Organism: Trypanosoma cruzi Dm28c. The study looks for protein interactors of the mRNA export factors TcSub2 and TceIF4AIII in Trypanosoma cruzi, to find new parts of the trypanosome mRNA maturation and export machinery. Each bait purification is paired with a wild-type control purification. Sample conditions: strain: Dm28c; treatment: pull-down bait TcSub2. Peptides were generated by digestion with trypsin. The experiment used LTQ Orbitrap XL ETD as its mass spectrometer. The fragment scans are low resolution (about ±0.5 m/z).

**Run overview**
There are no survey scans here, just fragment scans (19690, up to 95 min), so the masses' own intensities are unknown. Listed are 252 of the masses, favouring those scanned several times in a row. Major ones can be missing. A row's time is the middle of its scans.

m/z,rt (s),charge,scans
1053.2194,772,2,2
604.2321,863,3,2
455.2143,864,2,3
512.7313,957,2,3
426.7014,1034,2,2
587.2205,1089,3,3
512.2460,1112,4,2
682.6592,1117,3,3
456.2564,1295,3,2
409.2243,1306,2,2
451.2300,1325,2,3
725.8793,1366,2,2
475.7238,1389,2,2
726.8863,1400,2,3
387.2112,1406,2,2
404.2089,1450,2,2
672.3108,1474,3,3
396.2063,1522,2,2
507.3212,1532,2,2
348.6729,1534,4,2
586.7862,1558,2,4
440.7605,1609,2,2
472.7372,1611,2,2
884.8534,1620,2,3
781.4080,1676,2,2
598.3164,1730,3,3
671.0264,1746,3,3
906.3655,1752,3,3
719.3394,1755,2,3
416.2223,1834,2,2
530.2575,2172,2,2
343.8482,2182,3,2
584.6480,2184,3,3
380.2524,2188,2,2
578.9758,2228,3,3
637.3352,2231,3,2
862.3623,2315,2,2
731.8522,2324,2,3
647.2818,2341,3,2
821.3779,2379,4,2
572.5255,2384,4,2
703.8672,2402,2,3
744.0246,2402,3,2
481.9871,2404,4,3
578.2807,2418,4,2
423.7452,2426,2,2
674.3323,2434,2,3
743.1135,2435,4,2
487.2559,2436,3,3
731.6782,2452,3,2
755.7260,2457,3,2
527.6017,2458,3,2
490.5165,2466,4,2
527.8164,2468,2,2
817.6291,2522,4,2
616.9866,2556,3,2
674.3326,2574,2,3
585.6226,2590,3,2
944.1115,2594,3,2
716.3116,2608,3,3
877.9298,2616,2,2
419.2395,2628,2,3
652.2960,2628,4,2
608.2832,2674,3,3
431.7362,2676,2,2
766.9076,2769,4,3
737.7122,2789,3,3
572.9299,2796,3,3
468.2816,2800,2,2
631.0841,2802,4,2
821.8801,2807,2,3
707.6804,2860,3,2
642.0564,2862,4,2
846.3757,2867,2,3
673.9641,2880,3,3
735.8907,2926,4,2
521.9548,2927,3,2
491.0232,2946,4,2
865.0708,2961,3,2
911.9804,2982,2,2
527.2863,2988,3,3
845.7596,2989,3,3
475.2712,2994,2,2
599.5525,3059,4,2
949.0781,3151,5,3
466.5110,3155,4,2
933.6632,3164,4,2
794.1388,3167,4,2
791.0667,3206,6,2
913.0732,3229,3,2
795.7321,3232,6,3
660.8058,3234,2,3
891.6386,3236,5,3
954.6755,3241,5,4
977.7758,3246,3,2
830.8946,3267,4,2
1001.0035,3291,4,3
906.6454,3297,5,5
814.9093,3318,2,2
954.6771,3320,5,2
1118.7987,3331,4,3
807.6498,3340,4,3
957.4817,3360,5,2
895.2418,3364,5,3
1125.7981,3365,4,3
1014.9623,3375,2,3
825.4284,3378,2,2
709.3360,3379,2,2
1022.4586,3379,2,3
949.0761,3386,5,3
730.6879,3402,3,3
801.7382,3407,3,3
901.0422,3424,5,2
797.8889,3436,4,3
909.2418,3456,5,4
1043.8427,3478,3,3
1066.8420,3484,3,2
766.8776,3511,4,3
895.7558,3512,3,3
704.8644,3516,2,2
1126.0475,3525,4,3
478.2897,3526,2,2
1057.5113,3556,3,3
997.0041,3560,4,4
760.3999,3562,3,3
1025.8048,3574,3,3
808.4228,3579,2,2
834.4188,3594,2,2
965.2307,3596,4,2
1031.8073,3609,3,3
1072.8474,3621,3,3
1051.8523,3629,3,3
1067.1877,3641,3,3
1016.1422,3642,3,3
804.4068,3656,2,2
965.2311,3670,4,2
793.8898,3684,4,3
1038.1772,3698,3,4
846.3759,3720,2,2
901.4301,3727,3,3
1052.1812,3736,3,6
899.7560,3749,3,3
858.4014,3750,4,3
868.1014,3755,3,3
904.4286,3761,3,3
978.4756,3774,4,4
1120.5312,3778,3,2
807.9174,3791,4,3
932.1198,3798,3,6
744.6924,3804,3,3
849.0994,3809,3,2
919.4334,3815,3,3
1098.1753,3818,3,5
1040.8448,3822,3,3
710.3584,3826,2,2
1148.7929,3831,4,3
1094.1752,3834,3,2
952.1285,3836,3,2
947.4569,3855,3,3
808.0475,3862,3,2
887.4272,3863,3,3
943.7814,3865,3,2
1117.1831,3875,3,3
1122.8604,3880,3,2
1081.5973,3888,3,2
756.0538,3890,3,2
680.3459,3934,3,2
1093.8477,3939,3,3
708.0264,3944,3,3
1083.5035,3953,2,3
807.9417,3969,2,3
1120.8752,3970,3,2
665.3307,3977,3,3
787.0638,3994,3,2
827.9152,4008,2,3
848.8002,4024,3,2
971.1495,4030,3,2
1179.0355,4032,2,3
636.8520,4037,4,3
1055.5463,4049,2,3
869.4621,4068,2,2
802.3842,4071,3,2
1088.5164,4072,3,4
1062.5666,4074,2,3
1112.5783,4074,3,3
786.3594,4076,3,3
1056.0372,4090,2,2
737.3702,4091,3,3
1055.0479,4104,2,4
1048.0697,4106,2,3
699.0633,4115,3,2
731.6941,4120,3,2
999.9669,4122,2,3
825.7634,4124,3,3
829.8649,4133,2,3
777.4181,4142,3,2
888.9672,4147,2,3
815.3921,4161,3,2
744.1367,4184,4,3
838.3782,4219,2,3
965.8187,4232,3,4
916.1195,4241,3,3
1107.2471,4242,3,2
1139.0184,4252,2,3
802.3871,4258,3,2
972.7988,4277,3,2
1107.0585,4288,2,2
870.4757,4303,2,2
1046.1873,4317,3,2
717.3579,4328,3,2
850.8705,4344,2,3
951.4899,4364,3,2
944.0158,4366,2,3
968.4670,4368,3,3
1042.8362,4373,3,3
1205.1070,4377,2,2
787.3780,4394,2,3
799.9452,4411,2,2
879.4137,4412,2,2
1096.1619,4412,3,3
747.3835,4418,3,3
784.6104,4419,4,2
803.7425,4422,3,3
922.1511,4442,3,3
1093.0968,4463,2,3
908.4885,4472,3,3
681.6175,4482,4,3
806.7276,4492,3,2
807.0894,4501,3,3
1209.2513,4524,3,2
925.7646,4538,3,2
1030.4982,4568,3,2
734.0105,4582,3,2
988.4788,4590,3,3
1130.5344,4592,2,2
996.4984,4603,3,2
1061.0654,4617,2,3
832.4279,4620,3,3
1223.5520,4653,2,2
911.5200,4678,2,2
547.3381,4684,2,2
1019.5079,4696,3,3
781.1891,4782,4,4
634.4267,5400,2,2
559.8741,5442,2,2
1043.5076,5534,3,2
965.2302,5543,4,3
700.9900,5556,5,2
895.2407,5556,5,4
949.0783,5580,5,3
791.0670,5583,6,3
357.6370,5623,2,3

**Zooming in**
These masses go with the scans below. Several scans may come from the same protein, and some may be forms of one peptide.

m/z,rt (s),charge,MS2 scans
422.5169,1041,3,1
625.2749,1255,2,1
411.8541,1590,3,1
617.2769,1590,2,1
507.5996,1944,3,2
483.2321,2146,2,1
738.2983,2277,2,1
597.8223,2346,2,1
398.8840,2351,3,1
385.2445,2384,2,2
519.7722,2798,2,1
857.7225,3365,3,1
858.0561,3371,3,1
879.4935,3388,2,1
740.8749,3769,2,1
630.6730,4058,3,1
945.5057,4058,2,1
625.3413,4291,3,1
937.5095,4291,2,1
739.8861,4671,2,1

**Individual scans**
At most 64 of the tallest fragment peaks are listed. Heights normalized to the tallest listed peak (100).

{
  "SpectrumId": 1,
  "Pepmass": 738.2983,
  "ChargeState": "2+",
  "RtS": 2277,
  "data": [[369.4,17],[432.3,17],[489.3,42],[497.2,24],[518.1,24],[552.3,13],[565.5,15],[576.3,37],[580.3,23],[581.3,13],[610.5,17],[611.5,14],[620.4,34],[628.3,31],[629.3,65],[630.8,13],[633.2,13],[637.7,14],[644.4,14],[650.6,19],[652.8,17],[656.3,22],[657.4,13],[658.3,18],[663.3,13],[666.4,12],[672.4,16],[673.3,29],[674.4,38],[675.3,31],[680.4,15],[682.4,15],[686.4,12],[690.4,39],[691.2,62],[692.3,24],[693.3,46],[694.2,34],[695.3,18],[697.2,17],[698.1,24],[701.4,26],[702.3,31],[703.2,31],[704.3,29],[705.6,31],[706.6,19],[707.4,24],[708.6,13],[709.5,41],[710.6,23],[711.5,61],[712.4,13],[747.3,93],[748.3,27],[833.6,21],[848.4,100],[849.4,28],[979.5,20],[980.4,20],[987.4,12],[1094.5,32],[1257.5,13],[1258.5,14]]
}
Identified fragments:
ion	m/z
y4+	432.3
y5+ +G	489.3
y6+ +S	576.3
y7+ +N	690.4
y8+ +G	747.3
y9+ +T	848.4
y10+ +M	979.5
y11+ +D	1094.5
y12+ +Y	1257.5
y12++	629.3
b4+	497.2
b5+ +M	628.3
b9+	987.4
y7-NH3+	673.3
a6+	701.4
y8+ isotope	748.3
y9+ isotope	849.4
ID: SMYDMTGNSGAADR [very high, 99%]
From: Chaperone DNAJ protein (TCDM_05671, V5AY81)

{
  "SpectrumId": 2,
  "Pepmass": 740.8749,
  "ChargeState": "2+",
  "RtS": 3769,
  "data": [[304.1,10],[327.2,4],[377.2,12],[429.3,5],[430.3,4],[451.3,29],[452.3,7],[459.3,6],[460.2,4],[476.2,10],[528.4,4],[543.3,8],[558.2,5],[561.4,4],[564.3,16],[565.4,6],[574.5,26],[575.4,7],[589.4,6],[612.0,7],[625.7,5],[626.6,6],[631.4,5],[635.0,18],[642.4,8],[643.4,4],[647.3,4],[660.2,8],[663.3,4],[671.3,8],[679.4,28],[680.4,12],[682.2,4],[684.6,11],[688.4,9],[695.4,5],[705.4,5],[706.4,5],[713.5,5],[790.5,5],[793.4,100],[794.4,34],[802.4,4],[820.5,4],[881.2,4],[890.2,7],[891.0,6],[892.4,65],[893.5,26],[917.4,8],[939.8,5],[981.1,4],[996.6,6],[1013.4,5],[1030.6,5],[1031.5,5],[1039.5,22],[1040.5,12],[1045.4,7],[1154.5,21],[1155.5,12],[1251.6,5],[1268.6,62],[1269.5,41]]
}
Identified fragments:
ion	m/z
y2+ +ER	304.1
y3+ +F	451.3
y4+ +L	564.3
y5+ +D	679.4
y6+ +N	793.4
y7+ +V	892.4
y8+ +F	1039.5
y9+ +S[Formyl]	1154.5
y10+ +N	1268.6
y10++	635.0
y11++ +V	684.6
b3+ +IVN	327.2
b5+ +S[Formyl]F	589.4
b6+ +V	688.4
b7+ +N	802.4
b8+ +D	917.4
b9+ +L	1030.6
y10-NH3+	1251.6
b6-NH3+	671.3
b9-NH3+	1013.4
a5+	561.4
y3+ isotope	452.3
y4+ isotope	565.4
y5+ isotope	680.4
y6+ isotope	794.4
y7+ isotope	893.5
y8+ isotope	1040.5
y9+ isotope	1155.5
y10+ isotope	1269.5
ID: IVNS[Formyl]FVNDLFER [high, 90%]
From: Histone H2B (C4B63_303g7, A0A2V2UH81)

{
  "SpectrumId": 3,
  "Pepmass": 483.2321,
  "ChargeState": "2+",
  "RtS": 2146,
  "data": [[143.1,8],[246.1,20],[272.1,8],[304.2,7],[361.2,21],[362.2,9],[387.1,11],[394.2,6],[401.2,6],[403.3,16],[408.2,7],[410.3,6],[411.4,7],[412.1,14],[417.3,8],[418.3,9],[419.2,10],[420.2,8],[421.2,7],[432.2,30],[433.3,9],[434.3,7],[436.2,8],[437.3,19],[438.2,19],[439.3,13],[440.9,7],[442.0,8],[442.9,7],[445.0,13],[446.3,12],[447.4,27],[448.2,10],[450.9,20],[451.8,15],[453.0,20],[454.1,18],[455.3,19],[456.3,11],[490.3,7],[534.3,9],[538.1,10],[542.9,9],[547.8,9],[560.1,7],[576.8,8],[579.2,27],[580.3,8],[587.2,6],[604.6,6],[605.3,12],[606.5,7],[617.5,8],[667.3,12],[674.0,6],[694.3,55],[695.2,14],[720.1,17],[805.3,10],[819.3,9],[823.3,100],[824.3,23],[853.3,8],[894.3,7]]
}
Identified fragments:
ion	m/z
y2+ +VK	246.1
y3+ +D	361.2
y4+ +A	432.2
y5+ +F	579.2
y6+ +D	694.3
y7+ +E	823.3
y7++	412.1
y8+ +A	894.3
b2+ +AA	143.1
b3+ +E	272.1
b4+ +D	387.1
b5+ +F	534.3
b6+ +A	605.3
b7+ +D	720.1
b8+ +V	819.3
y7-H2O+	805.3
b6-H2O+	587.2
y4+ isotope	433.3
y5+ isotope	580.3
y6+ isotope	695.2
y7+ isotope	824.3
ID: AAEDFADVK [very high, 99%]
From: Chaperone DNAJ protein (TCDM_05671, V5AY81)

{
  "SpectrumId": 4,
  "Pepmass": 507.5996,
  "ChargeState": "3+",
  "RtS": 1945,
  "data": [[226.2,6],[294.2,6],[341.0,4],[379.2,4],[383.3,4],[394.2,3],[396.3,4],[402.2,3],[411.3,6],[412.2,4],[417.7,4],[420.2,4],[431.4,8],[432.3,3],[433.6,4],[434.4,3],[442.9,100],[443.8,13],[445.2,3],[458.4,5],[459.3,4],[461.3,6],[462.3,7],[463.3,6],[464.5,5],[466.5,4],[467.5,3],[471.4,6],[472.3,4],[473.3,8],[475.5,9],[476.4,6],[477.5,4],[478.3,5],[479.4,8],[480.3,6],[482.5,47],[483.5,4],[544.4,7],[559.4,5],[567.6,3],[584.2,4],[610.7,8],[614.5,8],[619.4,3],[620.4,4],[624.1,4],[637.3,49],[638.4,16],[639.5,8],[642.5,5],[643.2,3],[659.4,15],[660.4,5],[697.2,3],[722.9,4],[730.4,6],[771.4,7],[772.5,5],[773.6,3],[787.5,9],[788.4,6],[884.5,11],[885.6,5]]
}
Identified fragments:
ion	m/z
y2+ +FK	294.2
y4+ +IH	544.4
y5+ +D	659.4
y6+ +A	730.4
y7+ +G	787.5
y8+ +P	884.5
y8++	442.9
b2+ +KP	226.2
b4+ +QG	411.3
b6+ +PE	637.3
b6-H2O+	619.4
b6-NH3+	620.4
y3+ or b9++	431.4
b6+ isotope	638.4
y5+ isotope	660.4
y7+ isotope	788.4
y8+ isotope	885.6
ID: KPQGPEPGADIHFK [very high, 99%]
From: Chaperone DNAJ protein (TCDM_05671, V5AY81)

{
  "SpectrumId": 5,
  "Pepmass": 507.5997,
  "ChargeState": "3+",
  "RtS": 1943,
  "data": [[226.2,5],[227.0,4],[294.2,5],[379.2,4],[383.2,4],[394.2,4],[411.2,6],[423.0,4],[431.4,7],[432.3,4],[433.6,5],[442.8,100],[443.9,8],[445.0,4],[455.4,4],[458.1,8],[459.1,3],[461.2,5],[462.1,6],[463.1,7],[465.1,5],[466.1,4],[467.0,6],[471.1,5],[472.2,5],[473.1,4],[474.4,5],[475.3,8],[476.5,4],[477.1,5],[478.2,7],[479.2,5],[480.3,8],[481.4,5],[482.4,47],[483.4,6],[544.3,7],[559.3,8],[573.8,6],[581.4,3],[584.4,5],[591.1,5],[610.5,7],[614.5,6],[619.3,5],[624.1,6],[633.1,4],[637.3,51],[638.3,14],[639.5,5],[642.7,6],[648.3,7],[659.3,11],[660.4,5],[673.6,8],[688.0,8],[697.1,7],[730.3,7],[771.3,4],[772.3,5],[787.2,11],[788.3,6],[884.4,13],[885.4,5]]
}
Same precursor as scan 4 and at about the same time. Recurring here: scan 4's b6+, y2+, y4+, y5+, y6+, y7+, y8+ and y8++.
Identified fragments:
ion	m/z
y2+ +FK	294.2
y4+ +IH	544.3
y5+ +D	659.3
y6+ +A	730.3
y7+ +G	787.2
y8+ +P	884.4
y8++	442.8
b2+ +KP	226.2
b4+ +QG	411.2
b6+ +PE	637.3
b6-H2O+	619.3
a5+ or b10-H2O++	480.3
b6+ isotope	638.3
y5+ isotope	660.4
y7+ isotope	788.3
y8+ isotope	885.4
ID: KPQGPEPGADIHFK [very high, 99%]
From: Chaperone DNAJ protein (TCDM_05671, V5AY81)

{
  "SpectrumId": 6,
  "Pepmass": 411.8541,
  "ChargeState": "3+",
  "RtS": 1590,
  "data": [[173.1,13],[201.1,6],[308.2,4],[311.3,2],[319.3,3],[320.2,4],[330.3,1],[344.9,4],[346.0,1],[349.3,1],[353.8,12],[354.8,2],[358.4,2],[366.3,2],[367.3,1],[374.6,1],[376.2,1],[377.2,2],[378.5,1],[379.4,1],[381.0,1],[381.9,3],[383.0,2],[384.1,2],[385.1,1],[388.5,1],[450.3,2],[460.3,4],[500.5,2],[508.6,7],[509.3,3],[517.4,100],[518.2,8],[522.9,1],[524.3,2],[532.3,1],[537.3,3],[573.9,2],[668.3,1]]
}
Identified fragments:
ion	m/z
y3+ +SGR	319.3
y5+ +SM	537.3
y8++ +NHM	460.3
y9++ +N	517.4
b2+ +SI	201.1
a2+	173.1
ID: SINNHMSMSGR [very high, 99%]
From: Histone H2B (C4B63_303g7, A0A2V2UH81)

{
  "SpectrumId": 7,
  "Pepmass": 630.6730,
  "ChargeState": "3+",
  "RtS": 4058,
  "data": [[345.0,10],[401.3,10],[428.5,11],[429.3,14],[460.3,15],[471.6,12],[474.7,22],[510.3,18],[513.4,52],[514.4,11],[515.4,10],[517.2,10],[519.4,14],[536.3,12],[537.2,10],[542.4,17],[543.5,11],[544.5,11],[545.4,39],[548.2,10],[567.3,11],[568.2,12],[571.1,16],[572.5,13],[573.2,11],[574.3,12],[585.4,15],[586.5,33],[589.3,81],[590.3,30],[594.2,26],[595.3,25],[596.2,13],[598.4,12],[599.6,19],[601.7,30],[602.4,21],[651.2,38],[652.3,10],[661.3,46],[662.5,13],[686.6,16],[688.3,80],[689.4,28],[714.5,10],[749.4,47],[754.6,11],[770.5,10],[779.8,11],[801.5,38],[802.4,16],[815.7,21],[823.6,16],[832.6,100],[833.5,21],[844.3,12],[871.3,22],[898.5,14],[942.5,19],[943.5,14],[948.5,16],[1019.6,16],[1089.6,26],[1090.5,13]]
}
Identified fragments:
ion	m/z
y5+	460.3
y6+ +E	589.3
y7+ +V	688.3
y8+ +L	801.5
y9+ +M[Oxidation]	948.5
y9++	474.7
y10+ +A	1019.6
y10++	510.3
y14++	686.6
y16++ +YE	832.6
b6+	661.3
b9+ +PLA	942.5
b10+ +M[Oxidation]	1089.6
b10++	545.4
b15++	815.7
y13++ or b12++	651.2
b6+ isotope	662.5
y7+ isotope	689.4
y8+ isotope	802.4
b9+ isotope	943.5
b10+ isotope	1090.5
ID: LLYEAAPLAM[Oxidation]LVEQAGGK [very high, 99%]
From: fructose-bisphosphatase (TCDM_05648, V5AY67)

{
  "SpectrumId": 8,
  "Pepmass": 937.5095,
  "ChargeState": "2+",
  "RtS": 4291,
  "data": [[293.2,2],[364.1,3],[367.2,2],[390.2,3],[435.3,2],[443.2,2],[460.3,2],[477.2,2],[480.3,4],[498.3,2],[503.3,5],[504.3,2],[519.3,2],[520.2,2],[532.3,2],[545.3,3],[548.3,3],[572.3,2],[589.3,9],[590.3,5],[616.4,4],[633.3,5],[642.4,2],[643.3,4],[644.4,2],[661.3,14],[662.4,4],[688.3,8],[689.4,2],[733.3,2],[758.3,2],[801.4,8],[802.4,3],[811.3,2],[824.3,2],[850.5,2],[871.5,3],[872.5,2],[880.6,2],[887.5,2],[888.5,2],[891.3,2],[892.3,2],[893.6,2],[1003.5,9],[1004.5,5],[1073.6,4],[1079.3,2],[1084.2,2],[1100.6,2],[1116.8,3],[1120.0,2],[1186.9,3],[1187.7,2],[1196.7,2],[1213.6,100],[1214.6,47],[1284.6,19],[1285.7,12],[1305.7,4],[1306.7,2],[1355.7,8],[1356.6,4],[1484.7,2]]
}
Relative to scan 7, this peptide measures about 15.99 Da lighter. Shared peaks include scan 7's b6+, y5+, y6+, y7+ and y8+. Moved by the same mass: scan 7's b10+ to 1073.6, y10+ to 1003.5.
Identified fragments:
ion	m/z
y5+	460.3
y6+ +E	589.3
y7+ +V	688.3
y8+ +L	801.4
y10+ +AM	1003.5
y12+ +PL	1213.6
y13+ +A	1284.6
y14+ +A	1355.7
y15+ +E	1484.7
b3+ +LLY	390.2
b4+ +E	519.3
b5+ +A	590.3
b6+ +A	661.3
b8+ +PL	871.5
b10+ +AM	1073.6
b12+ +LV	1285.7
b6-H2O+	643.3
a6+	633.3
b6-H2O+ isotope	644.4
b6+ isotope	662.4
y7+ isotope	689.4
y8+ isotope	802.4
b8+ isotope	872.5
y10+ isotope	1004.5
y12+ isotope	1214.6
y14+ isotope	1356.6
ID: LLYEAAPLAMLVEQAGGK [very high, 99%]
From: fructose-bisphosphatase (TCDM_05648, V5AY67)

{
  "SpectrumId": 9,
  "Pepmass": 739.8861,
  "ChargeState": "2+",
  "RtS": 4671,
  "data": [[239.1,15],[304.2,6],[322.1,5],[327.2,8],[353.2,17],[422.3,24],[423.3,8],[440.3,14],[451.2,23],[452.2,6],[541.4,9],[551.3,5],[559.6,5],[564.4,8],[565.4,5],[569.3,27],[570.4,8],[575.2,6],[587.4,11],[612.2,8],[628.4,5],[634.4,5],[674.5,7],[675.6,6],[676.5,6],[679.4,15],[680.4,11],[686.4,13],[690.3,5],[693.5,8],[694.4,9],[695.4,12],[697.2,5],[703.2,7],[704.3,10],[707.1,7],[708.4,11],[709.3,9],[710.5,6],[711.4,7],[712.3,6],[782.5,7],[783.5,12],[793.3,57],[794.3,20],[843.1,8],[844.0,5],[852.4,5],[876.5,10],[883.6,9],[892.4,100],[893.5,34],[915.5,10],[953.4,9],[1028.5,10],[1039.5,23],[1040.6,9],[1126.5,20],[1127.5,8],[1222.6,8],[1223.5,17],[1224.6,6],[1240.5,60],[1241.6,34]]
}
Against scan 2, the neutral mass is about 1.98 Da lighter. The peaks in common include scan 2's y2+, y3+, y4+, y5+, y6+, y7+ and y8+.
Identified fragments:
ion	m/z
y2+ +ER	304.2
y3+ +F	451.2
y4+ +L	564.4
y5+ +D	679.4
y6+ +N	793.3
y7+ +V	892.4
y8+ +F	1039.5
y9+ +S	1126.5
y10+ +N	1240.5
b2+ +[Delta:H(2)C(2)]-IV	239.1
b3+ +N	353.2
b4+ +S	440.3
b5+ +F	587.4
b6+ +V	686.4
b8+ +ND	915.5
b9+ +L	1028.5
y10-H2O+	1222.6
y10-NH3+	1223.5
b4-H2O+	422.3
b5-H2O+	569.3
b7-H2O+	782.5
y3+ isotope	452.2
b5-H2O+ isotope	570.4
y6+ isotope	794.3
y7+ isotope	893.5
y8+ isotope	1040.6
y9+ isotope	1127.5
y10-NH3+ isotope	1224.6
y10+ isotope	1241.6
ID: [Delta:H(2)C(2)]-IVNSFVNDLFER [moderate, 80%]
From: Histone H2B (C4B63_303g7, A0A2V2UH81), if the peptide is right

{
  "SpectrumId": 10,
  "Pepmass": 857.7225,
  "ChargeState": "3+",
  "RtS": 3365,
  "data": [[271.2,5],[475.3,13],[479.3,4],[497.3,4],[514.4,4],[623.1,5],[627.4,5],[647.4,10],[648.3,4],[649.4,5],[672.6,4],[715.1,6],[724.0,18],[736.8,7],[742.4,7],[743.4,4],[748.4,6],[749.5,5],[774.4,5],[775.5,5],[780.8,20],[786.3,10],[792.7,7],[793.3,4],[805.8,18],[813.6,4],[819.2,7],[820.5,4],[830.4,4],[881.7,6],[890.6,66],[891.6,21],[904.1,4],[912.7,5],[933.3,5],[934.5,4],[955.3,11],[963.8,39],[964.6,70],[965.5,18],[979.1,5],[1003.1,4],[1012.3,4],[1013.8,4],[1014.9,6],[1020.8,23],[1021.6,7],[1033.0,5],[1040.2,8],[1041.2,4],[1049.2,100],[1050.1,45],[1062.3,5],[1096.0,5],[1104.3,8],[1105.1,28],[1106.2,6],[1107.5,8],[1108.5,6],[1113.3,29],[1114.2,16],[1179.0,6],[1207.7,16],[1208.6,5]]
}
Identified fragments:
ion	m/z
y6+	647.4
y7+ +T	748.4
y11+	1107.5
y12++ +H	623.1
y15++ +LSD	780.8
y17++ +GY	890.6
y18++ +F	963.8
y19++ +L	1020.8
y21++ +QG	1113.3
y22+++ +M	786.3
b7-H2O+	627.4
b8-H2O+	774.4
b8-NH3+	775.5
y4+ or b5+	475.3
y14++ or b14-H2O++	724.0
y18-H2O++ or y18-NH3++	955.3
y20++ or b21++	1049.2
y6+ isotope	648.3
ID: SAGMQGLFGYLSDHSSNATGDTQAR [very high, 99%]
From: fructose-bisphosphatase (TCDM_05648, V5AY67)

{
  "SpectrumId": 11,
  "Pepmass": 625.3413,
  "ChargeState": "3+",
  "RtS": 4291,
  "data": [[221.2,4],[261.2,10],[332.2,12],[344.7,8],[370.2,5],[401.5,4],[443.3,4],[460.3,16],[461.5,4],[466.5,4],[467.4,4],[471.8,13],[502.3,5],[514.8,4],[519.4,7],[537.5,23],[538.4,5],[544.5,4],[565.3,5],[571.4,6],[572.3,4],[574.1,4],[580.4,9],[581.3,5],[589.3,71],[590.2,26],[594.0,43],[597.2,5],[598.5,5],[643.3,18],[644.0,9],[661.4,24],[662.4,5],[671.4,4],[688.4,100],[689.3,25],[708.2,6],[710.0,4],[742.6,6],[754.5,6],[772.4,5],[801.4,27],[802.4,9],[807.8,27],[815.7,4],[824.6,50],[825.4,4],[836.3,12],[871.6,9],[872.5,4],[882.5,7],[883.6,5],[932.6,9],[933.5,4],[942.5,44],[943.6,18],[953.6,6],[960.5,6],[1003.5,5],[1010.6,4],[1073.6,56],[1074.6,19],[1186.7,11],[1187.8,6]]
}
Same neutral mass as scan 8, at another charge and at about the same time. The peaks in common include scan 8's b6+, b8+, b10+, y5+, y6+, y7+, y8+ and y10+.
Identified fragments:
ion	m/z
y3+ +GGK	261.2
y4+ +A	332.2
y5+ +Q	460.3
y6+ +E	589.3
y7+ +V	688.4
y8+ +L	801.4
y9+ +M	932.6
y10+ +A	1003.5
y16++	824.6
b4+	519.4
b6+ +AA	661.4
b8+ +PL	871.6
b9+ +A	942.5
b9++	471.8
b10+ +M	1073.6
b10++	537.5
b11+ +L	1186.7
b11++	594.0
b15++	807.8
b16++ +G	836.3
y5-NH3+	443.3
y7-NH3+	671.4
y6+ isotope	590.2
b6+ isotope	662.4
y7+ isotope	689.3
y8+ isotope	802.4
b8+ isotope	872.5
y9+ isotope	933.5
b9+ isotope	943.6
b10+ isotope	1074.6
b11+ isotope	1187.8
ID: LLYEAAPLAMLVEQAGGK [very high, 99%]
From: fructose-bisphosphatase (TCDM_05648, V5AY67)

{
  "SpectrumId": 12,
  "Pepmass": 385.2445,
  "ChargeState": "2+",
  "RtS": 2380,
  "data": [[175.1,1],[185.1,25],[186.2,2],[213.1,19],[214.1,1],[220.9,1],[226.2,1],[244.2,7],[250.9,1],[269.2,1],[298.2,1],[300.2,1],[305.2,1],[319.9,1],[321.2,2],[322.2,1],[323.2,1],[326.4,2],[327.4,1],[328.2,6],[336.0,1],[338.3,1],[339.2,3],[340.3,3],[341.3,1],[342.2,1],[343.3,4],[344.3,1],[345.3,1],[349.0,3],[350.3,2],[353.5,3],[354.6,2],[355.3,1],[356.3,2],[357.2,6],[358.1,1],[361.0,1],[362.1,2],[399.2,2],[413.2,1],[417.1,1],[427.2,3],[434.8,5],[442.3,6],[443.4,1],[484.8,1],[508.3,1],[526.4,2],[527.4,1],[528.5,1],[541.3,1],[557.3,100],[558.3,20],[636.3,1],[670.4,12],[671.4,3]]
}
Identified fragments:
ion	m/z
y2+ +PK	244.2
y3+ +V	343.3
y4+ +V	442.3
y5+ +D	557.3
y6+ +L	670.4
b2+ +VL	213.1
b3+ +D	328.2
b4+ +V	427.2
b5+ +V	526.4
a2+	185.1
y4+ isotope	443.4
y5+ isotope	558.3
y6+ isotope	671.4
ID: VLDVVPK [very high, 99%]
From: fructose-bisphosphatase (TCDM_05648, V5AY67)

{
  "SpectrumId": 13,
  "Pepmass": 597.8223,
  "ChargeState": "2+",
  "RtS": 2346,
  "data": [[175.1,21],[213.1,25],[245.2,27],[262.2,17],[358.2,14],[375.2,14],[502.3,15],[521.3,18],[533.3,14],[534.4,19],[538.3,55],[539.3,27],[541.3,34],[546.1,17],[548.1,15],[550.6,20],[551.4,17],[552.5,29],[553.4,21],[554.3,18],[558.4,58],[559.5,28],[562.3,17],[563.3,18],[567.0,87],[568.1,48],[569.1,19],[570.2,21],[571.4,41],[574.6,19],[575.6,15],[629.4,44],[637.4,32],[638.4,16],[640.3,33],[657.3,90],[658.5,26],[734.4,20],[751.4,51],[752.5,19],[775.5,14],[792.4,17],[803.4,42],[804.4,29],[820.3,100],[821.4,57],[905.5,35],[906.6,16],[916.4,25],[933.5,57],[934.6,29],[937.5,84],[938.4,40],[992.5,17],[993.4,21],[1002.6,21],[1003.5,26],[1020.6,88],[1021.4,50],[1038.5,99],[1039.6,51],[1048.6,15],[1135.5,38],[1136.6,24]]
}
Identified fragments:
ion	m/z
y1+ +R	175.1
y2+ +S	262.2
y3+ +I	375.2
y4+ +Y	538.3
y5+ +V	637.4
y6+ +N	751.4
y7+ +W	937.5
y8+ +T	1038.5
b4+	558.4
b5+ +V	657.3
b6+ +Y	820.3
b7+ +I	933.5
b8+ +S	1020.6
y2-NH3+	245.2
y3-NH3+	358.2
y4-NH3+	521.3
b5-NH3+	640.3
b6-NH3+	803.4
b7-NH3+	916.4
b8-H2O+	1002.6
b8-NH3+	1003.5
a6+	792.4
a8+	992.5
b4+ isotope	559.5
y5+ isotope	638.4
b5+ isotope	658.5
y6+ isotope	752.5
b6+ isotope	821.4
b7+ isotope	934.6
y7+ isotope	938.4
b8+ isotope	1021.4
y8+ isotope	1039.6
ID: RTWNVYISR [very high, 99%]
From: Histone H2B (C4B63_303g7, A0A2V2UH81)

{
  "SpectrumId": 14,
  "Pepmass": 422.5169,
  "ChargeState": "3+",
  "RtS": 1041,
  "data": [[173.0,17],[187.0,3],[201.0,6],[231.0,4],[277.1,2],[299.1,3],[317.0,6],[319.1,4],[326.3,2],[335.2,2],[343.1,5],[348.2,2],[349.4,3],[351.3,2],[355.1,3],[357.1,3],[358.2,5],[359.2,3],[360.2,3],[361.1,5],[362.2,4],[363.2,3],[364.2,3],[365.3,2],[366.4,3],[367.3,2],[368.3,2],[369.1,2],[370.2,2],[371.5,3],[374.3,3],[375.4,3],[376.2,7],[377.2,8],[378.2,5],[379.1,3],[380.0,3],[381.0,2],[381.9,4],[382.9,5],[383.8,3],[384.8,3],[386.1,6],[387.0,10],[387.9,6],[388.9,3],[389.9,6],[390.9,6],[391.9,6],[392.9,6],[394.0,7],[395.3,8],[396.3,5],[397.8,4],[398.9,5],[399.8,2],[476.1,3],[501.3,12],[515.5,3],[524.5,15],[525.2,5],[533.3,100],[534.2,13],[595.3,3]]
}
Compared with scan 6, the neutral mass is about 31.99 Da heavier. Recurring here: scan 6's b2+ and y3+. Moved by the same mass, divided by the ion's charge: that scan's y9++ to 533.3.
Identified fragments:
ion	m/z
y3+ +SGR	319.1
y9++	533.3
b2+ +SI	201.0
y9-H2O++	524.5
a2+	173.0
ID: SINNHM[Oxidation]SM[Oxidation]SGR [moderate, 75%]
From: Histone H2B (C4B63_303g7, A0A2V2UH81), if the peptide is right

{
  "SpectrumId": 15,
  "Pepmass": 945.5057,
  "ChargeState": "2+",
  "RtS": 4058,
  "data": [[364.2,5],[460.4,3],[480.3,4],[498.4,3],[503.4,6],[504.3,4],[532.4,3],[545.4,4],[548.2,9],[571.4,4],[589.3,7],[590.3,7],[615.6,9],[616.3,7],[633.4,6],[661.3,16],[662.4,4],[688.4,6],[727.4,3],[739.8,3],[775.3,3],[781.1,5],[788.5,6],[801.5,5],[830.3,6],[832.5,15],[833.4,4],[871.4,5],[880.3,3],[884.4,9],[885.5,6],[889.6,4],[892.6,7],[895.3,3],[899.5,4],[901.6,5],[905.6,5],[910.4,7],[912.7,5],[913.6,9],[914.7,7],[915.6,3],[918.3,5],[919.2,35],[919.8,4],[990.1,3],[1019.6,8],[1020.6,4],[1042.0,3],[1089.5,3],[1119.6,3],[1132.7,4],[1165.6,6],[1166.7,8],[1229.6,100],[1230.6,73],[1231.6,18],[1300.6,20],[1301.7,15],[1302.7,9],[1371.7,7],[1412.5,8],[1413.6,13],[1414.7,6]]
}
Same neutral mass as scan 7, in a different charge state and at about the same time. Recurring here: that scan's b6+, b10+, y5+, y6+, y7+, y8+, y10+ and y16++.
Identified fragments:
ion	m/z
y5+	460.4
y6+ +E	589.3
y7+ +V	688.4
y8+ +L	801.5
y10+ +AM[Oxidation]	1019.6
y11+ +L	1132.7
y12+ +P	1229.6
y12++	615.6
y13+ +A	1300.6
y14+ +A	1371.7
y16++ +YE	832.5
b5+	590.3
b6+ +A	661.3
b8+ +PL	871.4
b10+ +AM[Oxidation]	1089.5
b12+ +LV	1301.7
a6+	633.4
b6+ isotope	662.4
y10+ isotope	1020.6
y12+ isotope	1230.6
b12+ isotope	1302.7
ID: LLYEAAPLAM[Oxidation]LVEQAGGK [very high, 99%]
From: fructose-bisphosphatase (TCDM_05648, V5AY67)

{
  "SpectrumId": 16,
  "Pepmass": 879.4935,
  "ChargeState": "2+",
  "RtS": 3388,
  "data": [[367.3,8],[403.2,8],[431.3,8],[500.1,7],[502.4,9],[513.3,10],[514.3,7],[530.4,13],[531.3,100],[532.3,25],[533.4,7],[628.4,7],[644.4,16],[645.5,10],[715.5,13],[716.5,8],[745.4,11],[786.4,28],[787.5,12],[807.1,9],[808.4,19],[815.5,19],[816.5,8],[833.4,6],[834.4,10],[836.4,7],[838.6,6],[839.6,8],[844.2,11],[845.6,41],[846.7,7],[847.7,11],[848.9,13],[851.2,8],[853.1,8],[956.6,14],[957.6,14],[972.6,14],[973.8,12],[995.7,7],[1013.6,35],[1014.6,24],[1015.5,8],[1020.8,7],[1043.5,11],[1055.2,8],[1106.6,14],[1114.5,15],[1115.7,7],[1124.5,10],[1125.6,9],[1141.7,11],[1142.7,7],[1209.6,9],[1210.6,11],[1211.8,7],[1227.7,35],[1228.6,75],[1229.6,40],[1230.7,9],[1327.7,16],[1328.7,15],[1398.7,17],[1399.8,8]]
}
Identified fragments:
ion	m/z
y5+	531.3
y6+ +I	644.4
y7+ +A	715.5
y8+ +A	786.4
y10+ +GI	956.6
y11+ +G	1013.6
y12+ +Q	1141.7
y13+ +S	1228.6
y14+ +V	1327.7
y15+ +A	1398.7
b4+	431.3
b5+ +V	530.4
b7+ +SQ	745.4
b10+ +GGI	972.6
b11+ +A	1043.5
b12+ +A	1114.5
b13+ +I	1227.7
y11-H2O+	995.7
b13-H2O+	1209.6
a4+	403.2
y5-H2O+ or b5-NH3+	513.3
b13-NH3+ or y13-H2O+	1210.6
y5+ isotope	532.3
y8+ isotope	787.5
y11+ isotope	1014.6
y12+ isotope	1142.7
y13+ isotope	1229.6
y14+ isotope	1328.7
y15+ isotope	1399.8
ID: YPVAVSQGGIAAIPSLSK [very high, 99%]
From: poly(A)-specific ribonuclease (TCDM_08618, V5B7G1)

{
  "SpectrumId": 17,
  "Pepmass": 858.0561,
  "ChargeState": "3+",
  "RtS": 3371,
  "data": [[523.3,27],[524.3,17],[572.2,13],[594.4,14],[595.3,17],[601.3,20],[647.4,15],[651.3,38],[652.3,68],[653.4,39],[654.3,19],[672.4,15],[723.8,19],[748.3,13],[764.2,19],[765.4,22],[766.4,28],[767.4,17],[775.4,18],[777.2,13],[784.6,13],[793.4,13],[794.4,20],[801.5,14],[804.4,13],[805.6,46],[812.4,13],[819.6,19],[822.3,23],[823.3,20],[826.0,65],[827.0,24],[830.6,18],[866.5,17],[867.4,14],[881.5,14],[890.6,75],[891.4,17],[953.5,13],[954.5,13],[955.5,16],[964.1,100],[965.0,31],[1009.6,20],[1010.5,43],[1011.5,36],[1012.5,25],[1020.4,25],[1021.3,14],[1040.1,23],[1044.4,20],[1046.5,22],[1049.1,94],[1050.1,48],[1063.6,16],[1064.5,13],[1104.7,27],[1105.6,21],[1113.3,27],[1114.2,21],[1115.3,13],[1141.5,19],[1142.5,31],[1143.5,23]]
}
Identified fragments:
ion	m/z
y6+	647.4
y7+ +T	748.3
y17++	890.6
y18++ +F	964.1
y21++ +QGL	1113.3
y14++ or b14-H2O++	723.8
y10+ or y19++	1020.4
y20++ or b21++	1049.1
ID: SAGMQGLFGYLSDHSSNATGDTQAR as its M+1 isotope [high, 90%]
From: fructose-bisphosphatase (TCDM_05648, V5AY67)

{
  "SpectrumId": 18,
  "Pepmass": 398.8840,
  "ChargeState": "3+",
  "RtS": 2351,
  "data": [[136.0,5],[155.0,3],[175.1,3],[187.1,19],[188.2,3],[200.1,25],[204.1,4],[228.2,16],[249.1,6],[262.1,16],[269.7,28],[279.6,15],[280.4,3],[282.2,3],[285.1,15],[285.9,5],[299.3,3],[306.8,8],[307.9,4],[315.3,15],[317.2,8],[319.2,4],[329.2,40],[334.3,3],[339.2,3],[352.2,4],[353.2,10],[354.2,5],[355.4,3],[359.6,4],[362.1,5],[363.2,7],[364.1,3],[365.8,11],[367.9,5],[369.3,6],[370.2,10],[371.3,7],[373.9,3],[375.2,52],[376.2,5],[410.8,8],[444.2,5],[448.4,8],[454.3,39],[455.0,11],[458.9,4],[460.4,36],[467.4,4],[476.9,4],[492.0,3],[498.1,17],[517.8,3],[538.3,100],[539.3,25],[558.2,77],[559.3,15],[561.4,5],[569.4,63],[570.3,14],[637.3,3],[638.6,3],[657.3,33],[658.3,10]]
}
The same neutral mass as scan 13, in a different charge state and at about the same time. Recurring here: scan 13's b4+, b5+, y1+, y2+, y3+, y4+ and y5+.
Identified fragments:
ion	m/z
y1+ +R	175.1
y2+ +S	262.1
y3+ +I	375.2
y4+ +Y	538.3
y4++	269.7
y5+ +V	637.3
y5++	319.2
b3+ +RTW	444.2
b4+ +N	558.2
b4++	279.6
b5+ +V	657.3
b5++	329.2
y7-H2O++	460.4
Y immonium	136.0
y4+ isotope	539.3
b4+ isotope	559.3
b5+ isotope	658.3
ID: RTWNVYISR [very high, 99%]
From: Histone H2B (C4B63_303g7, A0A2V2UH81)

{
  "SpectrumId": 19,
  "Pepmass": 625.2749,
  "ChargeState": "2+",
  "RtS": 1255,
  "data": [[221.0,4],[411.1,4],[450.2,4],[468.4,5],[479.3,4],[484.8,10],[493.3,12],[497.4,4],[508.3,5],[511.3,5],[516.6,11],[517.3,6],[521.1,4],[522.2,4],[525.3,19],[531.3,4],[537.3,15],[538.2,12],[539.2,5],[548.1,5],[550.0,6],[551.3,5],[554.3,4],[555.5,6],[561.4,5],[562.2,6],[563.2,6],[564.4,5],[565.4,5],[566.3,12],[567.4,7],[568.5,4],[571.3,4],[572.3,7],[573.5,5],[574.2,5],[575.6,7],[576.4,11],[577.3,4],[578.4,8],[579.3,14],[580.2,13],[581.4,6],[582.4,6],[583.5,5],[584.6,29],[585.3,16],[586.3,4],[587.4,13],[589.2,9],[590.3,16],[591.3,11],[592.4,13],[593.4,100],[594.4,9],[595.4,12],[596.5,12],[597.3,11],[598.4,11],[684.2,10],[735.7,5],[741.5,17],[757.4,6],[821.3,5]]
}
Identified fragments:
ion	m/z
y4+	450.2
y5+ +S	537.3
y6+ +M[Oxidation]	684.2
y7+ +H	821.3
y9++ +NN	525.3
b5+	566.3
ID: SINNHM[Oxidation]SMSGR [high, 90%]
From: Histone H2B (C4B63_303g7, A0A2V2UH81)

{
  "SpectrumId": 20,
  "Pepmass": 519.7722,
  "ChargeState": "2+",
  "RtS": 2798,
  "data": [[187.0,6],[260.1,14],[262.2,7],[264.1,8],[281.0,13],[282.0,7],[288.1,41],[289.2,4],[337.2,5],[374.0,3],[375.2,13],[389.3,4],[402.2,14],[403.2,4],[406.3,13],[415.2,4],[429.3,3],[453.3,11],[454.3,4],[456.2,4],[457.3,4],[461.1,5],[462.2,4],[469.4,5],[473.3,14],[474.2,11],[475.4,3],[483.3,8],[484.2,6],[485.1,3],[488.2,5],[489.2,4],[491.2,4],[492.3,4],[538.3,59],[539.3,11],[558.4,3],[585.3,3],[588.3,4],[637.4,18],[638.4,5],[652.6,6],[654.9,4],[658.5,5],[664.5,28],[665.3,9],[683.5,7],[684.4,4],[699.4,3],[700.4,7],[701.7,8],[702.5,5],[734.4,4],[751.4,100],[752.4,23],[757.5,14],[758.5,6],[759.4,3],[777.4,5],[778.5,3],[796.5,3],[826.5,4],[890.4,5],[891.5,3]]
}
Compared with scan 13, the neutral mass is about 156.10 Da lighter. The peaks in common include that scan's y2+, y3+, y4+, y5+ and y6+. Moved by the same mass: that scan's b4+ to 402.2 (b3+ here), b7+ to 777.4 (b6+ here).
Identified fragments:
ion	m/z
y2+ +SR	262.2
y3+ +I	375.2
y4+ +Y	538.3
y5+ +V	637.4
y6+ +N	751.4
b2+ +TW	288.1
b3+ +N	402.2
b6+ +VYI	777.4
y6-NH3+	734.4
b4-H2O+	483.3
a2+	260.1
a4+	473.3
b3+ isotope	403.2
y4+ isotope	539.3
y5+ isotope	638.4
y6+ isotope	752.4
b6+ isotope	778.5
ID: TWNVYISR [very high, 99%]
From: Histone H2B (C4B63_303g7, A0A2V2UH81)

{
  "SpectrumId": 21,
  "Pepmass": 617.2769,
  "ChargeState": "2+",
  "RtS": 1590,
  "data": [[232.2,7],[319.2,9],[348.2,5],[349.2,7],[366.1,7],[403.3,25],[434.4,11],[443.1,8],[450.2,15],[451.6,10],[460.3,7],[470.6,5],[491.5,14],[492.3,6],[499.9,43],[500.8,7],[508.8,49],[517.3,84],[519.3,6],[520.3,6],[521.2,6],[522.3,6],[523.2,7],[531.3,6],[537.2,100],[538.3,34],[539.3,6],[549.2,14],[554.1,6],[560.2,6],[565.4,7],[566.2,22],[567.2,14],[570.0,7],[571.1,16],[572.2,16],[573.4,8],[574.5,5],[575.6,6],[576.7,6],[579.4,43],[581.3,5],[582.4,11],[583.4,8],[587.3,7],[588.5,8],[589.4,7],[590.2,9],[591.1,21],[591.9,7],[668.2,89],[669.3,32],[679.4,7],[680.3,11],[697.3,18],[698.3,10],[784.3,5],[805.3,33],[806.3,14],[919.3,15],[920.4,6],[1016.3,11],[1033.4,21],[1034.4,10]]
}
The same neutral mass as scan 6, at another charge and at about the same time. Shared peaks include scan 6's y3+, y5+, y8++ and y9++.
Identified fragments:
ion	m/z
y2+ +GR	232.2
y3+ +S	319.2
y4+ +M	450.2
y5+ +S	537.2
y6+ +M	668.2
y7+ +H	805.3
y7++	403.3
y8+ +N	919.3
y8++	460.3
y9+ +N	1033.4
y9++	517.3
b5+	566.2
b6+ +M	697.3
b7+ +S	784.3
y5-H2O+	519.3
y9-NH3+	1016.3
b5-NH3+	549.2
b6-H2O+	679.4
b6-NH3+	680.3
y5+ isotope	538.3
y6+ isotope	669.3
b6+ isotope	698.3
y7+ isotope	806.3
y8+ isotope	920.4
y9+ isotope	1034.4
ID: SINNHMSMSGR [very high, 99%]
From: Histone H2B (C4B63_303g7, A0A2V2UH81)

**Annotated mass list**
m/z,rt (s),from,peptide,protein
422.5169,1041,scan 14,SINNHM[Oxidation]SM[Oxidation]SGR (uncertain),"Histone H2B (A0A2V2UH81), if the peptide is right"
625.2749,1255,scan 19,SINNHM[Oxidation]SMSGR,Histone H2B (A0A2V2UH81)
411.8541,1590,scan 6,SINNHMSMSGR,Histone H2B (A0A2V2UH81)
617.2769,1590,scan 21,SINNHMSMSGR,Histone H2B (A0A2V2UH81)
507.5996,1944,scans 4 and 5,KPQGPEPGADIHFK,Chaperone DNAJ protein (V5AY81)
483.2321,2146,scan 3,AAEDFADVK,Chaperone DNAJ protein (V5AY81)
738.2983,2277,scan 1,SMYDMTGNSGAADR,Chaperone DNAJ protein (V5AY81)
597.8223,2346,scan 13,RTWNVYISR,Histone H2B (A0A2V2UH81)
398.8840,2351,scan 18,RTWNVYISR,Histone H2B (A0A2V2UH81)
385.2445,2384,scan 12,VLDVVPK,fructose-bisphosphatase (V5AY67)
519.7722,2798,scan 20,TWNVYISR,Histone H2B (A0A2V2UH81)
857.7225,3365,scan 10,SAGMQGLFGYLSDHSSNATGDTQAR,fructose-bisphosphatase (V5AY67)
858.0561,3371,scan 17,SAGMQGLFGYLSDHSSNATGDTQAR as its M+1 isotope,fructose-bisphosphatase (V5AY67)
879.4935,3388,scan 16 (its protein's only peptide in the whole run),YPVAVSQGGIAAIPSLSK,poly(A)-specific ribonuclease (V5B7G1) (rests on one peptide)
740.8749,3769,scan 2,IVNS[Formyl]FVNDLFER,Histone H2B (A0A2V2UH81)
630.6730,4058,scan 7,LLYEAAPLAM[Oxidation]LVEQAGGK,fructose-bisphosphatase (V5AY67)
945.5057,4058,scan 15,LLYEAAPLAM[Oxidation]LVEQAGGK,fructose-bisphosphatase (V5AY67)
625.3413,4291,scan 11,LLYEAAPLAMLVEQAGGK,fructose-bisphosphatase (V5AY67)
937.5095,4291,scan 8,LLYEAAPLAMLVEQAGGK,fructose-bisphosphatase (V5AY67)
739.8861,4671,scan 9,[Delta:H(2)C(2)]-IVNSFVNDLFER (uncertain),"Histone H2B (A0A2V2UH81), if the peptide is right"

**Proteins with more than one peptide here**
- Scans 1, 3, 4 and 5: 3 peptides of Chaperone DNAJ protein (TCDM_05671, V5AY81). These scans cover residues 105-113, 126-139 and 201-214 of its 465 residues.
- Scans 2, 6, 13, 18, 19, 20 and 21: 4 peptides of Histone H2B (C4B63_303g7, A0A2V2UH81). These scans cover residues 24-32, 36-46 and 50-61 of its 156 residues. Scans 9 and 14 may belong here too.
- Scans 7, 8, 10, 11, 12, 15 and 17: 3 peptides of fructose-bisphosphatase (TCDM_05648, V5AY67). These scans cover residues 47-71, 279-296 and 304-310 of its 344 residues.